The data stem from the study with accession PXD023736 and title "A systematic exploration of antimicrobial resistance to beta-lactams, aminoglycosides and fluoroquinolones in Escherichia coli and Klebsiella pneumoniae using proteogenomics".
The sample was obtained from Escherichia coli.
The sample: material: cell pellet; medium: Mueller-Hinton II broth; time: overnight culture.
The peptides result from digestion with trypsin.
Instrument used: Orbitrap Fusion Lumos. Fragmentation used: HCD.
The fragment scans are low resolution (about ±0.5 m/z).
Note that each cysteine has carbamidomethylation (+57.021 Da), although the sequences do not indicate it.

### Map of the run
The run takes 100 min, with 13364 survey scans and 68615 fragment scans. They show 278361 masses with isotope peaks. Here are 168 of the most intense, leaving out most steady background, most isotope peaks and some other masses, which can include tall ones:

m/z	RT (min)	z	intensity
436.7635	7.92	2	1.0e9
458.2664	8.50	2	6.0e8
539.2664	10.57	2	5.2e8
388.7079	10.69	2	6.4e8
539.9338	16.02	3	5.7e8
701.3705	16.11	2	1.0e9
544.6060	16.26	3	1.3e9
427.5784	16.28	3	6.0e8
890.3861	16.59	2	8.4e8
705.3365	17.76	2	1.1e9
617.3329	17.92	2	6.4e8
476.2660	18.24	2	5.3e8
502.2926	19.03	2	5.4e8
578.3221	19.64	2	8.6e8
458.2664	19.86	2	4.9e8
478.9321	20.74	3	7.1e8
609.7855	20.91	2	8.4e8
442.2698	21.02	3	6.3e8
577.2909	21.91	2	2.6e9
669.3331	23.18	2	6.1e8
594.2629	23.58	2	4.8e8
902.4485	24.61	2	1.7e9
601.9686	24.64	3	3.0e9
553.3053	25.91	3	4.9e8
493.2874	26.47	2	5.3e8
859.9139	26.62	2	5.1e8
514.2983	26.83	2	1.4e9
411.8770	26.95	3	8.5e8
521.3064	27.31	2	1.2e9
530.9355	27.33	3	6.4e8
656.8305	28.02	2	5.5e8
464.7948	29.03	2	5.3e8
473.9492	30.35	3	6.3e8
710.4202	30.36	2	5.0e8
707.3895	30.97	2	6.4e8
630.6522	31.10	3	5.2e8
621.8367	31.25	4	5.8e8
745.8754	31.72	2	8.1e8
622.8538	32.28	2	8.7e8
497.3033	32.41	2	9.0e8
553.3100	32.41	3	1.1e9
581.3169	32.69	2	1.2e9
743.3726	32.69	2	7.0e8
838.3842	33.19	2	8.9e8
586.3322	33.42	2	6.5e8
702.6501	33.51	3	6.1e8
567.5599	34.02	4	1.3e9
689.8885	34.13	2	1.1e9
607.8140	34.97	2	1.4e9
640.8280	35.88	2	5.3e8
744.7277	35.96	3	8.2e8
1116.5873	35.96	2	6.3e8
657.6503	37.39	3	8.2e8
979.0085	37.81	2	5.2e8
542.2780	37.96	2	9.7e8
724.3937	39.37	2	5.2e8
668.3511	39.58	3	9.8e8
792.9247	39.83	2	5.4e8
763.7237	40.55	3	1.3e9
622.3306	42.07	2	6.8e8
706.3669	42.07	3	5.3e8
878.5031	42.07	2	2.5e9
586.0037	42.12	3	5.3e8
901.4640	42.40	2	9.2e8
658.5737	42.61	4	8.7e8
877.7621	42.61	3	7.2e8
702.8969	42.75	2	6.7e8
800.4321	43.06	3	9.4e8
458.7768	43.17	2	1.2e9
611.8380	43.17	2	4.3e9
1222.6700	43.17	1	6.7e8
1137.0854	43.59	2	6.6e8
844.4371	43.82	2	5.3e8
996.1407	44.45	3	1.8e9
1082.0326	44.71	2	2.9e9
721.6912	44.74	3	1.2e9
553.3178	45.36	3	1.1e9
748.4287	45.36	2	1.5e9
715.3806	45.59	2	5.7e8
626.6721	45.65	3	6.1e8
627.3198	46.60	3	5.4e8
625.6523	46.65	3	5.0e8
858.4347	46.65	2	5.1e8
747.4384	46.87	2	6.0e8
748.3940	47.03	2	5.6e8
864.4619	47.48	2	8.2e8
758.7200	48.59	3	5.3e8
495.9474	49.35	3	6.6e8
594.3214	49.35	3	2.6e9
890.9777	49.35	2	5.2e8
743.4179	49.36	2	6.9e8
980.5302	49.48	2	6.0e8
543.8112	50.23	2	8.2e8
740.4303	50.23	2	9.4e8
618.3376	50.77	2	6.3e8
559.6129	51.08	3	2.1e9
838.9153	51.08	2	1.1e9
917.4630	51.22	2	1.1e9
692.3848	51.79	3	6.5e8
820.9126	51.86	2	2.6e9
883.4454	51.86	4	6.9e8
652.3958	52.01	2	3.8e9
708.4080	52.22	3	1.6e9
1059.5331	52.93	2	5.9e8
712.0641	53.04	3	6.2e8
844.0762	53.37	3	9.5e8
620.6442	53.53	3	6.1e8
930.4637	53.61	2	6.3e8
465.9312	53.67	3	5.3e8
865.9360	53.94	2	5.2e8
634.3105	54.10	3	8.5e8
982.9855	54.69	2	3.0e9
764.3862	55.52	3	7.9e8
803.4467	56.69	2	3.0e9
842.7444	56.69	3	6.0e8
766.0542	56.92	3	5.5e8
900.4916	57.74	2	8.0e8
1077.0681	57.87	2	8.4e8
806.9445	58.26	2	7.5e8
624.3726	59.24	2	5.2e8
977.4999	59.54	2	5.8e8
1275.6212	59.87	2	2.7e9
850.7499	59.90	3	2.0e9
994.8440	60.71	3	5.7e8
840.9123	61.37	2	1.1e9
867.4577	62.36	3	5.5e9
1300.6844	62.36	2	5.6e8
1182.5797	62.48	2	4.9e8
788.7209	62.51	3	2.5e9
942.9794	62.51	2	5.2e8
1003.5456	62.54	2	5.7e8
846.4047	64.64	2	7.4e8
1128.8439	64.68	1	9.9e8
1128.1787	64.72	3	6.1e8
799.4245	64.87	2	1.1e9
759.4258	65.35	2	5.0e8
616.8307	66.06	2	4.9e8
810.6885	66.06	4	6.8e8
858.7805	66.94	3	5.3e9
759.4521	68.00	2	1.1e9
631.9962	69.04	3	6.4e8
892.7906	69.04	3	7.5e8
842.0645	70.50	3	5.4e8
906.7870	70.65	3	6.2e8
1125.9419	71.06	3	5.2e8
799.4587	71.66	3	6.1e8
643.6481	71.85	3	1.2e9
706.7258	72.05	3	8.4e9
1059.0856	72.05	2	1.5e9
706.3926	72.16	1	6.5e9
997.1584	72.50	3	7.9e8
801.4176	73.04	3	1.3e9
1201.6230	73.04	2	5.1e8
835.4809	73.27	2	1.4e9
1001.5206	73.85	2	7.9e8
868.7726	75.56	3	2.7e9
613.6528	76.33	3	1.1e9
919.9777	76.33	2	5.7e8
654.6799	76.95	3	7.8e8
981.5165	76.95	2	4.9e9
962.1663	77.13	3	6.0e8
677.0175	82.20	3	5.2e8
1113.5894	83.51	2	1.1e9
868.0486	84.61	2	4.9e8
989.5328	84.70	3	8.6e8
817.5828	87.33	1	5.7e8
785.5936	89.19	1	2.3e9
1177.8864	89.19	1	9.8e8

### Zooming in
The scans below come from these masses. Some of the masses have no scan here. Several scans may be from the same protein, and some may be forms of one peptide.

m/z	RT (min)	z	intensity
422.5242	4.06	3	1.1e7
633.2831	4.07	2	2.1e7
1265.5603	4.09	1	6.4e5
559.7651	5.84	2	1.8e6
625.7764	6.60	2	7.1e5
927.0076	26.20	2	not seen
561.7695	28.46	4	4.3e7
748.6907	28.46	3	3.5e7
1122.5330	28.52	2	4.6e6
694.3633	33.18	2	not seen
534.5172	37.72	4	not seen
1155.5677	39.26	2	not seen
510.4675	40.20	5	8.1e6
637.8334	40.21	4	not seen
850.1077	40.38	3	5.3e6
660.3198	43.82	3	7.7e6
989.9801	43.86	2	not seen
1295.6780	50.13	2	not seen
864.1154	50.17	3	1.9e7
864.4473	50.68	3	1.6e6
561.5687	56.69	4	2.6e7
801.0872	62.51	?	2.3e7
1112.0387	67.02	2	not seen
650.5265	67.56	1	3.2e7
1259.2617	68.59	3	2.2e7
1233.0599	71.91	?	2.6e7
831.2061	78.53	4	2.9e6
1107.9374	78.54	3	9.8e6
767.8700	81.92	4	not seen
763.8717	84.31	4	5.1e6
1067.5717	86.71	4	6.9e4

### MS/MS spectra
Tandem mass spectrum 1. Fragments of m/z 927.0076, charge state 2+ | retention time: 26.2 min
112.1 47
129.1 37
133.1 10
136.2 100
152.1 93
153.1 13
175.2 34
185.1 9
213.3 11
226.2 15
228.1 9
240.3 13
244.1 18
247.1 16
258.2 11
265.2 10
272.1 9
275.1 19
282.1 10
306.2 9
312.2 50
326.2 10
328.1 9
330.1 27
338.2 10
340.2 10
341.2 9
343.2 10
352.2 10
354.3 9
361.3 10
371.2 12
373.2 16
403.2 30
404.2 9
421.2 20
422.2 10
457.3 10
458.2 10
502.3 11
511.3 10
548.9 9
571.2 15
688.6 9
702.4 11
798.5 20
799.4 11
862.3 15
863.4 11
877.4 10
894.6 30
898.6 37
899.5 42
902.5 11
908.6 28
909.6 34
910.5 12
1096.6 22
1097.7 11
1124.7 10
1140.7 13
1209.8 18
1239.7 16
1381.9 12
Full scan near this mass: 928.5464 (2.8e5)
Top candidate: VLCVTALGHTVAEAQKR
Reliability: fairly high, 90%
Assigned peaks:
175.2  y1
185.1  a2
213.3  b2
373.2  b3
502.3  y4
548.9  y10++
702.4  y6
877.4  y16++
902.5  y8
1096.6  y10
1097.7  y10 iso1
1209.8  y11
1381.9  y13

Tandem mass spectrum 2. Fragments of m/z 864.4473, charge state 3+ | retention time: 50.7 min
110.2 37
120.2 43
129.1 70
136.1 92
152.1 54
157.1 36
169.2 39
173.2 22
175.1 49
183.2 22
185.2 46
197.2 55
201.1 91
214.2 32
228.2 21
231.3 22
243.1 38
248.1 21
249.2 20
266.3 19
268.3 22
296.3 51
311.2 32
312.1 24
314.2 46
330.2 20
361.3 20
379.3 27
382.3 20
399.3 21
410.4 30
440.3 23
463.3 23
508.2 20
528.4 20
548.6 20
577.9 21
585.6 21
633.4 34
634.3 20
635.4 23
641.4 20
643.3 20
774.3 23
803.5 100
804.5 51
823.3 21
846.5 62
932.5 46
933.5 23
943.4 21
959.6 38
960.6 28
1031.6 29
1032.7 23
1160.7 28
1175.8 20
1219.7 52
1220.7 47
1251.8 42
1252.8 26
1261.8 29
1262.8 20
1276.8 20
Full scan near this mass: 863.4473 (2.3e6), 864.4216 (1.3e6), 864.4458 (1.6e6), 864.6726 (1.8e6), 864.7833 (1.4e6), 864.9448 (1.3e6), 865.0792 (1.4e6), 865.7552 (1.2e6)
Top candidate: HKIPTAEYQNFTEVEPALAYLR isolated at M+1
Reliability: low, 55%
Other contenders: HKIPTAEYQN(deam)FTEVEPALAYLR [very low, 25%]; HKIPTAEYQ(deam)NFTEVEPALAYLR [very low, 10%]
Assigned peaks (best match):
110.2  Imm-H
120.2  Imm-F
136.1  Imm-Y
157.1  y1-H2O
175.1  y1
248.1  b2-H2O
266.3  b2
361.3  b3-H2O
379.3  b3
635.4  y5
803.5  y7
804.5  y7 iso1
932.5  y8
933.5  y8 iso1
943.4  b16++
1031.6  y9
1032.7  y9 iso1
1160.7  y10
1261.8  y11
1262.8  y11 iso1

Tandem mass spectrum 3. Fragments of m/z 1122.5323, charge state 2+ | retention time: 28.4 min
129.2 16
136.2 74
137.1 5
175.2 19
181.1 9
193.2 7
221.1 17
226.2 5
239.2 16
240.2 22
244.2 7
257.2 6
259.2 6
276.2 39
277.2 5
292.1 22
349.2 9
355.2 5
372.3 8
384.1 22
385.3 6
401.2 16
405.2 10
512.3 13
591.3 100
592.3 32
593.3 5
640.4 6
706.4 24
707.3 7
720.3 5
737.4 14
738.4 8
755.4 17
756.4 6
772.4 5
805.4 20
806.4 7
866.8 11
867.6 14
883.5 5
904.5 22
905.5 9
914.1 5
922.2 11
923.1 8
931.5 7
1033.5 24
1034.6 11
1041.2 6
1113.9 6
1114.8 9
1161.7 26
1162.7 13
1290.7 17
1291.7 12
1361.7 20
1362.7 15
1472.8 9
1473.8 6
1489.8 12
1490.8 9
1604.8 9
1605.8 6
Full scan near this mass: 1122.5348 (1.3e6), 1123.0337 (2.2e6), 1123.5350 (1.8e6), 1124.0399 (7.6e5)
Top candidate: YGYQKDQAEKEVVDWETR
Reliability: high, 99%
Assigned peaks:
175.2  y1
193.2  a2
221.1  b2
259.2  y2-NH3
276.2  y2
384.1  b3
385.3  b3 iso1
405.2  y3
512.3  b4
591.3  y4
592.3  y4 iso1
640.4  b5
706.4  y5
707.3  y5 iso1
720.3  b12++
737.4  b6-H2O
755.4  b6
756.4  b6 iso1
805.4  y6
806.4  y6 iso1
883.5  b7
904.5  y7
905.5  y7 iso1
922.2  y15-H2O++
1033.5  y8
1034.6  y8 iso1
1041.2  y17++
1161.7  y9
1162.7  y9 iso1
1290.7  y10
1291.7  y10 iso1
1361.7  y11
1362.7  y11 iso1
1472.8  y12-NH3
1473.8  y12-NH3 iso1
1489.8  y12
1490.8  y12 iso1
1604.8  y13
1605.8  y13 iso1

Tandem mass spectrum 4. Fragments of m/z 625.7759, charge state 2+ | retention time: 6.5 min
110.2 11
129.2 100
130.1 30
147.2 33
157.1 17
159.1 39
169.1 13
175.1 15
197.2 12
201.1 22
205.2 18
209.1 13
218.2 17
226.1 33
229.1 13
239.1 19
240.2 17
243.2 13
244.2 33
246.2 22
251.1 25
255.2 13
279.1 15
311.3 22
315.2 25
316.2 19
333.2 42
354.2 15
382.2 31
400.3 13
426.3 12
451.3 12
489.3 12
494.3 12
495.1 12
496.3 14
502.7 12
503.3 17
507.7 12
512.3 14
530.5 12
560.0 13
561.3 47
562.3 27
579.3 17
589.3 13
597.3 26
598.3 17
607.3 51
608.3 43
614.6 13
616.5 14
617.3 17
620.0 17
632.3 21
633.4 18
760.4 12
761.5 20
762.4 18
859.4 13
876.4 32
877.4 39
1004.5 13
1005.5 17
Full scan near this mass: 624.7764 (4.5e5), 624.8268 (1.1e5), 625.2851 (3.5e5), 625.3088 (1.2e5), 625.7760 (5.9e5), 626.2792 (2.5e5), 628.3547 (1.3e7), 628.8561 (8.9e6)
Top candidate: MNKDEAGGN(deam)WK
Reliability: fairly high, 90%
Assigned peaks:
129.2  y1-H2O
147.2  y1
159.1  Imm-W
218.2  a2
229.1  b2-NH3
246.2  b2
315.2  y2-H2O
333.2  y2
489.3  b4
503.3  y9++
562.3  y5
633.4  y6
762.4  y7
859.4  y8-H2O
877.4  y8
1005.5  y9

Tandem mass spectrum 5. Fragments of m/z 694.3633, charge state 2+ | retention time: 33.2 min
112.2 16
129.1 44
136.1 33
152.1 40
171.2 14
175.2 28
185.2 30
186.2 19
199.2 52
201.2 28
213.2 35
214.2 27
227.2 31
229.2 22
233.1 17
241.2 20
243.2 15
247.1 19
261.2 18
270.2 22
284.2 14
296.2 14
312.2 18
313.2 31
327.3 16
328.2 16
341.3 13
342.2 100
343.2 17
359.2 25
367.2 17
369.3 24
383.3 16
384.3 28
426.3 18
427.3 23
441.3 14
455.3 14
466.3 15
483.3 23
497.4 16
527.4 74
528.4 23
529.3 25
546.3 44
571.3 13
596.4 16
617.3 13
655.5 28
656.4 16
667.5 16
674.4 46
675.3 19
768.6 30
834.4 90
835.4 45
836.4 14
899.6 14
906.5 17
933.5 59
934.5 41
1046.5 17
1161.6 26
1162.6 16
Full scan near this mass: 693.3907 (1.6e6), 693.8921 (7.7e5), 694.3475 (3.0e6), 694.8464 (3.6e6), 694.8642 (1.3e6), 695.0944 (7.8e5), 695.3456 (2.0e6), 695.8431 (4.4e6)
Top candidate: LLDKM(ox)PWNQRA
Reliability: fairly high, 90%
Assigned peaks:
199.2  a2
227.2  b2
229.2  y2-NH3
342.2  b3
617.3  b5
674.4  y5
675.3  y5 iso1
1046.5  y8
1161.6  y9
1162.6  y9 iso1

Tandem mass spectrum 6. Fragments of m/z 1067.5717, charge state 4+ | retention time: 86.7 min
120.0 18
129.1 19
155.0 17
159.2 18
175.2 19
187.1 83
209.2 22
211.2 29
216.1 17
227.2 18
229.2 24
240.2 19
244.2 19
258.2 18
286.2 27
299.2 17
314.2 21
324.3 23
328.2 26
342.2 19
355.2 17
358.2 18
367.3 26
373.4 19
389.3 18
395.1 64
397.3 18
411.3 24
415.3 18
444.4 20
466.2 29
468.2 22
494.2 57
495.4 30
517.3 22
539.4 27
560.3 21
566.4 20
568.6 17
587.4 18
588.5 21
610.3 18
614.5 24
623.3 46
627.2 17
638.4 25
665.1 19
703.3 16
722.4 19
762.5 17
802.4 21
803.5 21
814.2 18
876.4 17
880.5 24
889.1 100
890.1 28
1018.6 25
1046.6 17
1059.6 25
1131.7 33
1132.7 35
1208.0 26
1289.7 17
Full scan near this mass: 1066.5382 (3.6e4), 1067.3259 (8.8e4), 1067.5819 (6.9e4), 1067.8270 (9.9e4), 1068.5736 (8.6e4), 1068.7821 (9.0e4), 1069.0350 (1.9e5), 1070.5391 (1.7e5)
Top candidate: not identified

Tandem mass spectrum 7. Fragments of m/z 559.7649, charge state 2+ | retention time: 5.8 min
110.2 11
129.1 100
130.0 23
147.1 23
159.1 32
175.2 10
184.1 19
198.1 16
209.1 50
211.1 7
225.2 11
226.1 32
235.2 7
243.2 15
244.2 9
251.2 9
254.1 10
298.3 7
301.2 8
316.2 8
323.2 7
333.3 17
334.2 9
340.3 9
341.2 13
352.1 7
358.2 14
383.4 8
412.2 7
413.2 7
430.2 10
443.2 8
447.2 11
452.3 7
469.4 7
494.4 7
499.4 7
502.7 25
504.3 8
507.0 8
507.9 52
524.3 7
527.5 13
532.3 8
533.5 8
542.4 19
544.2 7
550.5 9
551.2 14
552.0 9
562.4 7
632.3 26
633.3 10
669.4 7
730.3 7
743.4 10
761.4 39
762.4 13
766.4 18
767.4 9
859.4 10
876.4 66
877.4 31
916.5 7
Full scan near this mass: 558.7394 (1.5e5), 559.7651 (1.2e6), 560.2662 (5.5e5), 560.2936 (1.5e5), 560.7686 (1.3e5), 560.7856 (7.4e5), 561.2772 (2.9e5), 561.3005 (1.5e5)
Top candidate: NKDEAGGNWK
Reliability: high, 99%
Assigned peaks:
129.1  y1-H2O
147.1  y1
159.1  Imm-W
225.2  b2-H2O
226.1  b2-NH3
243.2  b2
316.2  y2-NH3
333.3  y2
340.3  b3-H2O
341.2  b3-NH3
358.2  b3
430.2  y3-NH3
447.2  y3
469.4  b4-H2O
504.3  y4
544.2  y5-NH3
632.3  y6
633.3  y6 iso1
743.4  y7-H2O
761.4  y7
762.4  y7 iso1
859.4  y8-NH3
876.4  y8
877.4  y8 iso1

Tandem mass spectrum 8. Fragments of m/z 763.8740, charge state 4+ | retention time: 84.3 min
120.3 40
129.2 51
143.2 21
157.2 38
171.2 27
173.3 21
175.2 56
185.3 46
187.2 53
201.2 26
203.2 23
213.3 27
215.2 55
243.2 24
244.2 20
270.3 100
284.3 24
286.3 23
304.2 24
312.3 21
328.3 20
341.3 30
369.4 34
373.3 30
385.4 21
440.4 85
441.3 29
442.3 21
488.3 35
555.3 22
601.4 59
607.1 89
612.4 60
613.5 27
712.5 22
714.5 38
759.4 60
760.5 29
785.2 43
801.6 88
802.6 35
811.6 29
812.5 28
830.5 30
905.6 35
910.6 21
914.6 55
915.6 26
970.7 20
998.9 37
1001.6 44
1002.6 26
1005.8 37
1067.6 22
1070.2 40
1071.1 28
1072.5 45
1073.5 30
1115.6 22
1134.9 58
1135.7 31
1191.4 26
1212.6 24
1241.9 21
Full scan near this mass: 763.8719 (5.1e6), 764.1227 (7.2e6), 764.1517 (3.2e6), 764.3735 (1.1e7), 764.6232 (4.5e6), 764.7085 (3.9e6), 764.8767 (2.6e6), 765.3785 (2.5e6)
Top candidate: GVIVAMTLEEAEAAVHDMLAGNAFGDAGHR
Reliability: high, 99%
Assigned peaks:
120.3  Imm-F
129.2  a2
157.2  b2
175.2  y1
185.3  y3++ or b4++
270.3  b3
286.3  b6++
312.3  y2
341.3  a4
369.4  b4 or y3
440.4  y4 or b5
555.3  y5
612.4  y6
613.5  y6 iso1
759.4  y7
760.5  y7 iso1
785.2  y15++
811.6  b16++
830.5  y8
905.6  y18++
914.6  b9
915.6  b9 iso1
1001.6  y10
1002.6  y10 iso1
1005.8  y20++
1070.2  y21++
1072.5  y11
1073.5  y11 iso1
1134.9  y22++
1191.4  y23++
1241.9  y24++

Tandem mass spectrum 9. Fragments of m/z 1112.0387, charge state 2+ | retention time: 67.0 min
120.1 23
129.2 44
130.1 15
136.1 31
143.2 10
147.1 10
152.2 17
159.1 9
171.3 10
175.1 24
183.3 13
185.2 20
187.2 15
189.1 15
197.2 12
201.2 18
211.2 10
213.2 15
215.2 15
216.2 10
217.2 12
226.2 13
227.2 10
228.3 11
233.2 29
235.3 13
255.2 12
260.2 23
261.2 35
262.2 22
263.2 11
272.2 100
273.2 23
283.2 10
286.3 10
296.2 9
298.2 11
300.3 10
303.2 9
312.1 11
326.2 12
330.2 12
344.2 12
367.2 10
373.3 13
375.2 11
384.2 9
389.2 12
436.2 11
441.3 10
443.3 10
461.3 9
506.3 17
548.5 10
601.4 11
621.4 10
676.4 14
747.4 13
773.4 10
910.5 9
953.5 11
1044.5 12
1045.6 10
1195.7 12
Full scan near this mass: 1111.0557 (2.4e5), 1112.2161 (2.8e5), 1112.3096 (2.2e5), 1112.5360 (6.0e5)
Top candidate: GMAAEGNTYTGFLYAGLMIDK
Reliability: fairly high, 90%
Assigned peaks:
120.1  Imm-F
129.2  y1-H2O
136.1  Imm-Y
147.1  y1
189.1  b2
260.2  b3
262.2  y2
303.2  a4
375.2  y3
506.3  y4
601.4  y5-H2O
676.4  y6
747.4  y7
910.5  y8

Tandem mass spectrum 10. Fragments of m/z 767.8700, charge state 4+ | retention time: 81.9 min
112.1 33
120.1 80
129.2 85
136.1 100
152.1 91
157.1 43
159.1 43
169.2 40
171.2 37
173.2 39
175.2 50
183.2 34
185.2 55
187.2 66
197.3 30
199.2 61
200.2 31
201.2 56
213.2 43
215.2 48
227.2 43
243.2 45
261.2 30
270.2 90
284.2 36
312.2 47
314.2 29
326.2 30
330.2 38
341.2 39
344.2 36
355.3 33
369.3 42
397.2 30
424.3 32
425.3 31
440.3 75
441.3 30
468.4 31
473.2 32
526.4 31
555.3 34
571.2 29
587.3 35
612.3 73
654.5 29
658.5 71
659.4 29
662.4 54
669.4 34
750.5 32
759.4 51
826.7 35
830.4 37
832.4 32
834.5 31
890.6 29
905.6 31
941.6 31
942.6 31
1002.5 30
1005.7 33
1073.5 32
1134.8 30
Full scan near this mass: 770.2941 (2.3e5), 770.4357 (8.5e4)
Compared with scan 8, this peptide measures about 15.98 Da heavier. Recurring here: scan 8's y2, y5, y6, y7, y8, y18++, y20++ and y22++.
Top candidate: GVIVAM(ox)TLEEAEAAVHDMLAGNAFGDAGHR
Reliability: fairly high, 95%
Assigned peaks:
120.1  Imm-F
129.2  a2
157.1  b2
175.2  y1
270.2  b3
312.2  y2
369.3  b4 or y3
440.3  y4 or b5
555.3  y5
587.3  b6
612.3  y6
759.4  y7
830.4  y8
834.5  y16++
905.6  y18++
1005.7  y20++
1134.8  y22++

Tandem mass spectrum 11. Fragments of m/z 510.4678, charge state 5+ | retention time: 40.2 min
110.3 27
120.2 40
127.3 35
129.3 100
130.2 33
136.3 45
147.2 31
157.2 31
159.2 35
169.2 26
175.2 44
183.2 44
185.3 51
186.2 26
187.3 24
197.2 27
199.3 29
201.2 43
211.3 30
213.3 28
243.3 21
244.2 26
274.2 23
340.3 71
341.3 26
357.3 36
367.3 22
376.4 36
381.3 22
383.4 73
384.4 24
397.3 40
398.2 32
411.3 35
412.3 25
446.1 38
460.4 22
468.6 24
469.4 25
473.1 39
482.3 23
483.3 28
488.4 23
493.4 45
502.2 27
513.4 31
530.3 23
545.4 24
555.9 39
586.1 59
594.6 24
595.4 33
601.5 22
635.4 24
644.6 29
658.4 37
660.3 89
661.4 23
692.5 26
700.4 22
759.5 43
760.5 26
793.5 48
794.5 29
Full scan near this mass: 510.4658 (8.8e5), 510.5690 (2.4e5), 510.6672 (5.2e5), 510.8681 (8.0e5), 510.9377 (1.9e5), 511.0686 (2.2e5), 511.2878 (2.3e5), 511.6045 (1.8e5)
Top candidate: TGDVIHGLPLEEVEDGKVFHAGTK
Reliability: high, 99%
Assigned peaks:
110.3  Imm-H
120.2  Imm-F
147.2  y1
159.2  b2
274.2  b3
376.4  y4
397.3  b8++
473.1  y13+++ or y9++
513.4  y5
530.3  y10++
644.6  y12++
660.3  y6
661.4  y6 iso1
759.5  y7
760.5  y7 iso1
793.5  b8
794.5  b8 iso1

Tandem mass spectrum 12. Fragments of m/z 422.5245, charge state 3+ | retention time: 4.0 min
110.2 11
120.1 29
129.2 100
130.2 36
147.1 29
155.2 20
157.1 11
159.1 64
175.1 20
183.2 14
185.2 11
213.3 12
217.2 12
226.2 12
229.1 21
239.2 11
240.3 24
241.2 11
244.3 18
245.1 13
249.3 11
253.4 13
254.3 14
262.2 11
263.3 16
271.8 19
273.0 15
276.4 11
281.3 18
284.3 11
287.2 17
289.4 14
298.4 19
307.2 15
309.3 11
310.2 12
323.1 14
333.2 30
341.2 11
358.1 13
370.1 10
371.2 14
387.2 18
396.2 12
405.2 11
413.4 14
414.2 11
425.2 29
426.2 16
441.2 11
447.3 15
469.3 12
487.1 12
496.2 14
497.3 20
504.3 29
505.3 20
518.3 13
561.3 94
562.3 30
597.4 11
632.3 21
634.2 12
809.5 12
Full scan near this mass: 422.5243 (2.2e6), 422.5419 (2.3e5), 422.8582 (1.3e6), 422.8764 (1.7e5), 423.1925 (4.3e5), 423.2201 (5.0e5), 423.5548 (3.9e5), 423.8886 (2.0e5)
Against scan 7, this peptide measures about 147.04 Da heavier. Recurring here: that scan's y1, y2, y3, y4 and y6.
Top candidate: M(ox)NKDEAGGNWK
Reliability: high, 99%
Assigned peaks:
120.1  a1
129.2  y1-H2O
147.1  y1
159.1  Imm-W
253.4  b4++
281.3  y5++
333.2  y2
447.3  y3
504.3  y4
561.3  y5
562.3  y5 iso1
632.3  y6
634.2  b5

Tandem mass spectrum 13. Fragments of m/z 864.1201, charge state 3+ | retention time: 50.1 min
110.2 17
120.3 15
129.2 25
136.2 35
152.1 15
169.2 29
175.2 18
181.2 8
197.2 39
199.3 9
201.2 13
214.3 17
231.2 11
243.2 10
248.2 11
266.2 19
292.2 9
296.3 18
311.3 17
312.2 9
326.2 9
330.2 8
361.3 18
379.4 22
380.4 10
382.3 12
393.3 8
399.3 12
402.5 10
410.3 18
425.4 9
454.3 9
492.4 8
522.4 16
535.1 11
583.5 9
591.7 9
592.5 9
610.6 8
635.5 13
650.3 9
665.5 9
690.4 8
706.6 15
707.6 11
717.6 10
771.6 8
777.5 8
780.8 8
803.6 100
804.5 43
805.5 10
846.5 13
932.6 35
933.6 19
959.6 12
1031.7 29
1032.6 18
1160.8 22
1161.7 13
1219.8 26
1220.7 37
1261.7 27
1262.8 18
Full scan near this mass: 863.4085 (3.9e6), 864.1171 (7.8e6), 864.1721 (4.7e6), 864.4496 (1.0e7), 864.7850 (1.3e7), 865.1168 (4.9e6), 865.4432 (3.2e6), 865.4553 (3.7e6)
Top candidate: HKIPTAEYQNFTEVEPALAYLR
Reliability: fairly high, 90%
Assigned peaks:
110.2  Imm-H
120.3  Imm-F
136.2  Imm-Y
175.2  y1
248.2  b2-H2O
266.2  b2
361.3  b3-H2O
379.4  b3
402.5  y7++
522.4  y4
535.1  b9++
635.5  y5
665.5  b11++
690.4  b18+++
706.6  y6
771.6  b13-H2O++
777.5  b7
780.8  b13++
803.6  y7
804.5  y7 iso1
932.6  y8
933.6  y8 iso1
1031.7  y9
1032.6  y9 iso1
1160.8  y10
1161.7  y10 iso1
1261.7  y11
1262.8  y11 iso1

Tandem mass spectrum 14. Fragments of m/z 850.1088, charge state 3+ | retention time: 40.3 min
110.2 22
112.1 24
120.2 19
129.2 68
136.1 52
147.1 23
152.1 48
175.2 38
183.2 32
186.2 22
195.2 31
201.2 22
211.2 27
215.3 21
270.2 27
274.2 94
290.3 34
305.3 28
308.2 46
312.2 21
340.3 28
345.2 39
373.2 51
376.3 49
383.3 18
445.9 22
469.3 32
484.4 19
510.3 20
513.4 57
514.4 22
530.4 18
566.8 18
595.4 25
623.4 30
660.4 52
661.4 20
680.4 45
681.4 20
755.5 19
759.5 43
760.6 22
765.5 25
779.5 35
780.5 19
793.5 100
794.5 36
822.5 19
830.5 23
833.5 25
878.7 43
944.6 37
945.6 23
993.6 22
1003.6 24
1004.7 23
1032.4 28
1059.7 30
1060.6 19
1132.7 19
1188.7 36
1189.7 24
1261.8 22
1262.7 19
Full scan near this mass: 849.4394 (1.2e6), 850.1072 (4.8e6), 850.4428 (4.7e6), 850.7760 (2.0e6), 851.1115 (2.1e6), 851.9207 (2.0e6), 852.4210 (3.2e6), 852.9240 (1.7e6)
Same neutral mass as scan 11, in a different charge state and at about the same time. Recurring here: that scan's b3, b8, y1, y4, y5, y6, y7 and y10++.
Top candidate: TGDVIHGLPLEEVEDGKVFHAGTK
Reliability: high, 99%
Assigned peaks:
110.2  Imm-H
120.2  Imm-F
129.2  y1-H2O
147.1  y1
274.2  b3
305.3  y3
312.2  b6++
373.2  b4
376.3  y4
445.9  b9++
513.4  y5
514.4  y5 iso1
530.4  y10++
623.4  b6
660.4  y6
661.4  y6 iso1
680.4  b7
681.4  b7 iso1
759.5  y7
760.6  y7 iso1
765.5  a8
793.5  b8
794.5  b8 iso1
822.5  b16-H2O++
878.7  y16++
944.6  y9
945.6  y9 iso1
1003.6  b10
1032.4  y19++
1059.7  y10
1060.6  y10 iso1
1132.7  b11
1188.7  y11
1189.7  y11 iso1
1261.8  b12
1262.7  b12 iso1

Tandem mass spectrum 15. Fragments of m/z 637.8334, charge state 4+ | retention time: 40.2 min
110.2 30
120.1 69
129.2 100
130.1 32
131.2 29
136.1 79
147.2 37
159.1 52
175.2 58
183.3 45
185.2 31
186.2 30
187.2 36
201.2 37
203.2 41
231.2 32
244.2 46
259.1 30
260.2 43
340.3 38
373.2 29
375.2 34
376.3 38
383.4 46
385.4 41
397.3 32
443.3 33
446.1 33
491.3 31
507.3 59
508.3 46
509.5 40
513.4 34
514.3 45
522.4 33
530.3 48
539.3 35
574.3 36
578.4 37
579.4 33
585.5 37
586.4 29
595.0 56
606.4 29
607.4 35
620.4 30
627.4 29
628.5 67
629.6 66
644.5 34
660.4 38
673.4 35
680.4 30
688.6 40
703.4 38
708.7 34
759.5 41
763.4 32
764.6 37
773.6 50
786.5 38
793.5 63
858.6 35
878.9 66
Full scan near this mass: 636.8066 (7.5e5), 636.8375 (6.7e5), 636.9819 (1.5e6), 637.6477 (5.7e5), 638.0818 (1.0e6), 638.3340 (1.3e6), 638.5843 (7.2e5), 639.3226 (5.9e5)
Same neutral mass as scan 14, in a different charge state and at about the same time. The peaks in common include scan 14's b7, b8, y1, y4, y5, y6, y7 and y16++.
Top candidate: TGDVIHGLPLEEVEDGKVFHAGTK
Reliability: high, 99%
Assigned peaks:
110.2  Imm-H
120.1  Imm-F
147.2  y1
159.1  b2
373.2  b4
376.3  y4
513.4  y5
606.4  b6-NH3
644.5  y12++
660.4  y6
680.4  b7
759.5  y7
773.6  y14++
793.5  b8
878.9  y16++

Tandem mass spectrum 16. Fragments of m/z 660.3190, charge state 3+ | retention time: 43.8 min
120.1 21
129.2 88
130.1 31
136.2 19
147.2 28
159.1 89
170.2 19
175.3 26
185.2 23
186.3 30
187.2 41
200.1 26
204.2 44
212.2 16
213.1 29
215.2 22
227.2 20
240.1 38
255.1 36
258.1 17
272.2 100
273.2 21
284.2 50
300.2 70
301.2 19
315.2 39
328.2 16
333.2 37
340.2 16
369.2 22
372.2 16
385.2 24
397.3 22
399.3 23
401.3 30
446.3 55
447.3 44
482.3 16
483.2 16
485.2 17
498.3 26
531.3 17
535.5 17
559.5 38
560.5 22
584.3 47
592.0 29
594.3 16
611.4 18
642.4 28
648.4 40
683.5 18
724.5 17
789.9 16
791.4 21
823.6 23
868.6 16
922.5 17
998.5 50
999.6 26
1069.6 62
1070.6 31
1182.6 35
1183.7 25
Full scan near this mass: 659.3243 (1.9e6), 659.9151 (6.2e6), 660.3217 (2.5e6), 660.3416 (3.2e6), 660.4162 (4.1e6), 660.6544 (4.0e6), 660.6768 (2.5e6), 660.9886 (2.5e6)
Top candidate: EQWGKLTDDDMTIIEGK
Reliability: high, 99%
Assigned peaks:
129.2  y1-H2O
147.2  y1
159.1  Imm-W
186.3  y2-H2O
204.2  y2
240.1  b2-H2O
258.1  b2
315.2  b5++ or y3-H2O
333.2  y3
446.3  y4
559.5  y5
642.4  y6-H2O
724.5  b6-H2O
791.4  y7

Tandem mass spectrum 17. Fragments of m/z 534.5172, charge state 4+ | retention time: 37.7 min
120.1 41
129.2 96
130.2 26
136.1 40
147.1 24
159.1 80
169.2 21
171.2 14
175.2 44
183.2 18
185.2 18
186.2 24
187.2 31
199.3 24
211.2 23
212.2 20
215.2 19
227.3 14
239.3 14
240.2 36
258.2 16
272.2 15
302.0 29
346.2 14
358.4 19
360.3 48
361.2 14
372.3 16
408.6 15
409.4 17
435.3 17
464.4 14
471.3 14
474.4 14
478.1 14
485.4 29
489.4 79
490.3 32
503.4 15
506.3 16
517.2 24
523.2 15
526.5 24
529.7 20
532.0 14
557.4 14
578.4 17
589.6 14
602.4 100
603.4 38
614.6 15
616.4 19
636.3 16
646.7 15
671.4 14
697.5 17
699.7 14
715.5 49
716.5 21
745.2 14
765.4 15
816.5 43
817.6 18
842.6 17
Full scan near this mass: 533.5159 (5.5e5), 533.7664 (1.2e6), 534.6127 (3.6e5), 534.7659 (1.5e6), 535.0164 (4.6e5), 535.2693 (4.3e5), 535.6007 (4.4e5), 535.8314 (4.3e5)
Compared with scan 16, this peptide measures about 156.10 Da heavier. Shared peaks include scan 16's b2. Shifted by that mass: that scan's y2 to 360.3 (y3 here), y3 to 489.4 (y4 here), y4 to 602.4 (y5 here), y5 to 715.5 (y6 here).
Top candidate: EQWGKLTDDDMTIIEGKR
Reliability: high, 99%
Assigned peaks:
159.1  Imm-W
175.2  y1
240.2  b2-H2O
258.2  b2
358.4  y6++
360.3  y3
361.2  y3 iso1
471.3  y4-H2O
489.4  y4
490.3  y4 iso1
532.0  y9++
589.6  y10++
602.4  y5
603.4  y5 iso1
697.5  y12++ or y6-H2O
715.5  y6
716.5  y6 iso1
816.5  y7
817.6  y7 iso1

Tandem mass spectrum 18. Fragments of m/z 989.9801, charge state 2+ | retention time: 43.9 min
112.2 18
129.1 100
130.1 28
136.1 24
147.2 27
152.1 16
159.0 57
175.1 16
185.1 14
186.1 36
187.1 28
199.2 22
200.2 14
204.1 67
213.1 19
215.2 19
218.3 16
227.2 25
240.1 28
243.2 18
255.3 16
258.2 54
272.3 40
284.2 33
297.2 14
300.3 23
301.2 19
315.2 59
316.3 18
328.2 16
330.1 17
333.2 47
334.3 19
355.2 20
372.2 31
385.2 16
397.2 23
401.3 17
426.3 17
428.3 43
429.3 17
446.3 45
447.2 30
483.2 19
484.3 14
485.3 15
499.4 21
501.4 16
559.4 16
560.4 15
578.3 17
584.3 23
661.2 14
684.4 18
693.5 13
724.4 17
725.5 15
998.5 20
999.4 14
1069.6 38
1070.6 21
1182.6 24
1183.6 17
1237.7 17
The same neutral mass as scan 16, in a different charge state and at about the same time. Shared peaks include scan 16's b2, y1, y2, y3, y4 and y5.
Top candidate: EQWGKLTDDDMTIIEGK
Reliability: high, 98%
Assigned peaks:
129.1  y1-H2O
147.2  y1
159.0  Imm-W
186.1  y2-H2O
204.1  y2
240.1  b2-H2O
258.2  b2
315.2  y3-H2O
333.2  y3
426.3  b3-H2O
428.3  y4-H2O
446.3  y4
483.2  b4-H2O
501.4  b4
559.4  y5
724.4  b6-H2O
1237.7  y11

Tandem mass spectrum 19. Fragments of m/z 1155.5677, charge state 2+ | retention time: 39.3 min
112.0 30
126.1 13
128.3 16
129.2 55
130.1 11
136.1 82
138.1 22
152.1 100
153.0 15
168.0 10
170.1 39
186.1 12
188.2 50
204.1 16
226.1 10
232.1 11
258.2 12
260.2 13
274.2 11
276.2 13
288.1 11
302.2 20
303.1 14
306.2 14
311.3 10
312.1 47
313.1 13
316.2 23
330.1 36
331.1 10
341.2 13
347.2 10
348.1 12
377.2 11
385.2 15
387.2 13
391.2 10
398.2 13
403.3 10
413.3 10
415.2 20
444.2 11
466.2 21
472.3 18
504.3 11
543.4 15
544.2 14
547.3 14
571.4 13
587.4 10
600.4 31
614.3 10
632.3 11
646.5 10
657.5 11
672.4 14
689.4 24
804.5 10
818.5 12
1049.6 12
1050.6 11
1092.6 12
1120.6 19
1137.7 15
Top candidate: MKSDLVELCLAACEGKLDEK isolated at M+1
Reliability: high, 99%
Assigned peaks:
129.2  y1-H2O
232.1  a2
258.2  y2-H2O
260.2  b2
276.2  y2
330.1  b3-NH3
347.2  b3
391.2  y3
444.2  b4-H2O
504.3  y4
547.3  a5
614.3  y5-H2O
632.3  y5
646.5  a6
672.4  y6-NH3
689.4  y6
818.5  y7
1049.6  y9
1120.6  y10

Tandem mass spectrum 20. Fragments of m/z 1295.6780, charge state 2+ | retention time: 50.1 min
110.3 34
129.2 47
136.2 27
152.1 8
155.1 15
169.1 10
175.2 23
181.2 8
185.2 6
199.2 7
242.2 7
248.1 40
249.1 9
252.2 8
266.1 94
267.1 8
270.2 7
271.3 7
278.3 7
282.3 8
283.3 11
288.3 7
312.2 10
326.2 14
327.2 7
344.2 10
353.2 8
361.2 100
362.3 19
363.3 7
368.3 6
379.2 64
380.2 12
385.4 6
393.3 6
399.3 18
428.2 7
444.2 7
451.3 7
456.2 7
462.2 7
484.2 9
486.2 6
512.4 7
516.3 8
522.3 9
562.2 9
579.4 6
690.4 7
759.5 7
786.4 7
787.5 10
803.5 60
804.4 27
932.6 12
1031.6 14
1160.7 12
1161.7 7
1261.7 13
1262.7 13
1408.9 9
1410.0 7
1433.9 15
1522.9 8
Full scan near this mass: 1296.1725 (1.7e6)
Same neutral mass as scan 13, in a different charge state and at about the same time. Recurring here: that scan's b3, y1, y4, y7, y8, y9, y10 and y11.
Top candidate: HKIPTAEYQNFTEVEPALAYLR
Reliability: fairly high, 90%
Assigned peaks:
136.2  Imm-Y
175.2  y1
248.1  b2-H2O
266.1  b2
270.2  y2-H2O
288.3  y2
361.2  b3-H2O
379.2  b3
380.2  b3 iso1
451.3  y3
522.3  y4
759.5  b7-H2O
786.4  y7-NH3
803.5  y7
804.4  y7 iso1
932.6  y8
1031.6  y9
1160.7  y10
1161.7  y10 iso1
1261.7  y11
1262.7  y11 iso1
1408.9  y12
1410.0  y12 iso1
1522.9  y13

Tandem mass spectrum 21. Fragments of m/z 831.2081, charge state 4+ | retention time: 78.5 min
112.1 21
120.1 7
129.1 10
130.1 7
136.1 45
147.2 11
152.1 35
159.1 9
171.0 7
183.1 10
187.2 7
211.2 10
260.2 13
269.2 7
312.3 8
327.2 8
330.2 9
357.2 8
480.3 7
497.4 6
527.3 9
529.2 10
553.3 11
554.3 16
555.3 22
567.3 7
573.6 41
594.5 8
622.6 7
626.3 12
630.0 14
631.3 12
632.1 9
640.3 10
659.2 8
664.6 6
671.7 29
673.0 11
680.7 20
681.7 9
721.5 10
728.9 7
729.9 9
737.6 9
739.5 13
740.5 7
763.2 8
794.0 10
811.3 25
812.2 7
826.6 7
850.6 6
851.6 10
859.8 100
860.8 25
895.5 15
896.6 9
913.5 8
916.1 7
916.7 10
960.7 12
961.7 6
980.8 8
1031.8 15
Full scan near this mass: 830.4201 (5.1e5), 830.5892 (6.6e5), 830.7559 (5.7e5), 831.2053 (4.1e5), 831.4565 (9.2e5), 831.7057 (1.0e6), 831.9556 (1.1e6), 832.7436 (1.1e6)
Top candidate: IPVCGLVSSYNATELPPGPDRLPLLMATVLK
Reliability: fairly high, 90%
Assigned peaks:
129.1  y1-H2O
136.1  Imm-Y
147.2  y1
183.1  a2
211.2  b2
260.2  y2
527.3  b5
573.6  y16+++
640.3  b6
739.5  b7
740.5  b7 iso1
794.0  b15-H2O++
811.3  y15++
826.6  b8
850.6  y16-H2O++
851.6  b16++
859.8  y16++
895.5  b9-H2O
896.6  b9-H2O iso1
913.5  b9
916.1  y17++
980.8  y18++

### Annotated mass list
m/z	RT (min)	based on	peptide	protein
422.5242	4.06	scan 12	M(ox)NKDEAGGNWK	yjbJ
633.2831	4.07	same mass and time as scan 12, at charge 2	M(ox)NKDEAGGNWK	yjbJ
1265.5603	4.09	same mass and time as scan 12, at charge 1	M(ox)NKDEAGGNWK	yjbJ
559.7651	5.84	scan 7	NKDEAGGNWK	yjbJ
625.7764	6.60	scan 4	MNKDEAGGN(deam)WK	yjbJ
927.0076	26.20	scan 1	VLCVTALGHTVAEAQKR	purD
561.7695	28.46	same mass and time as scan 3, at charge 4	YGYQKDQAEKEVVDWETR	yjbJ
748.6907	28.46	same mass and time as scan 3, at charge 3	YGYQKDQAEKEVVDWETR	yjbJ
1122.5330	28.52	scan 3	YGYQKDQAEKEVVDWETR	yjbJ
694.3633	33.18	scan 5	LLDKM(ox)PWNQRA	ygaP
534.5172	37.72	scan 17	EQWGKLTDDDMTIIEGKR	yjbJ
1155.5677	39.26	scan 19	MKSDLVELCLAACEGKLDEK isolated at M+1	purD
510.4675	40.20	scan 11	TGDVIHGLPLEEVEDGKVFHAGTK	purD
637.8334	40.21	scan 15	TGDVIHGLPLEEVEDGKVFHAGTK	purD
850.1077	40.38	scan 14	TGDVIHGLPLEEVEDGKVFHAGTK	purD
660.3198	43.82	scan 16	EQWGKLTDDDMTIIEGK	yjbJ
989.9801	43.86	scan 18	EQWGKLTDDDMTIIEGK	yjbJ
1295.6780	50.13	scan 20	HKIPTAEYQNFTEVEPALAYLR	a variant or close relative of purD
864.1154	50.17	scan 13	HKIPTAEYQNFTEVEPALAYLR	a variant or close relative of purD
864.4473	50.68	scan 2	HKIPTAEYQNFTEVEPALAYLR isolated at M+1 (modification uncertain)	a variant or close relative of purD
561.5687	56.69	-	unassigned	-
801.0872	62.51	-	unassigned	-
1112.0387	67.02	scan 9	GMAAEGNTYTGFLYAGLMIDK	a variant or close relative of purD
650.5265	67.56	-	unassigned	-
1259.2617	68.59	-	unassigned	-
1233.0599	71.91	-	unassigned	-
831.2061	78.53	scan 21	IPVCGLVSSYNATELPPGPDRLPLLMATVLK	curA
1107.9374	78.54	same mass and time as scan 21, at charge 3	IPVCGLVSSYNATELPPGPDRLPLLMATVLK	curA
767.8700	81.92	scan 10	GVIVAM(ox)TLEEAEAAVHDMLAGNAFGDAGHR	purD
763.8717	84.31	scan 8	GVIVAMTLEEAEAAVHDMLAGNAFGDAGHR	purD
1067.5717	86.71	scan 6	unassigned	-

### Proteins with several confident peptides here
- Scans 1, 2, 8, 9, 10, 11, 13, 14, 15, 19 and 20: 6 peptides of Phosphoribosylamine--glycine ligase (purD, Q8X612) or of its close relatives.
- Scans 3, 4, 7, 12, 16, 17 and 18: 5 peptides of UPF0337 protein YjbJ (yjbJ, P68207). These scans cover residues 1-11, 19-36 and 47-64 of its 69 residues.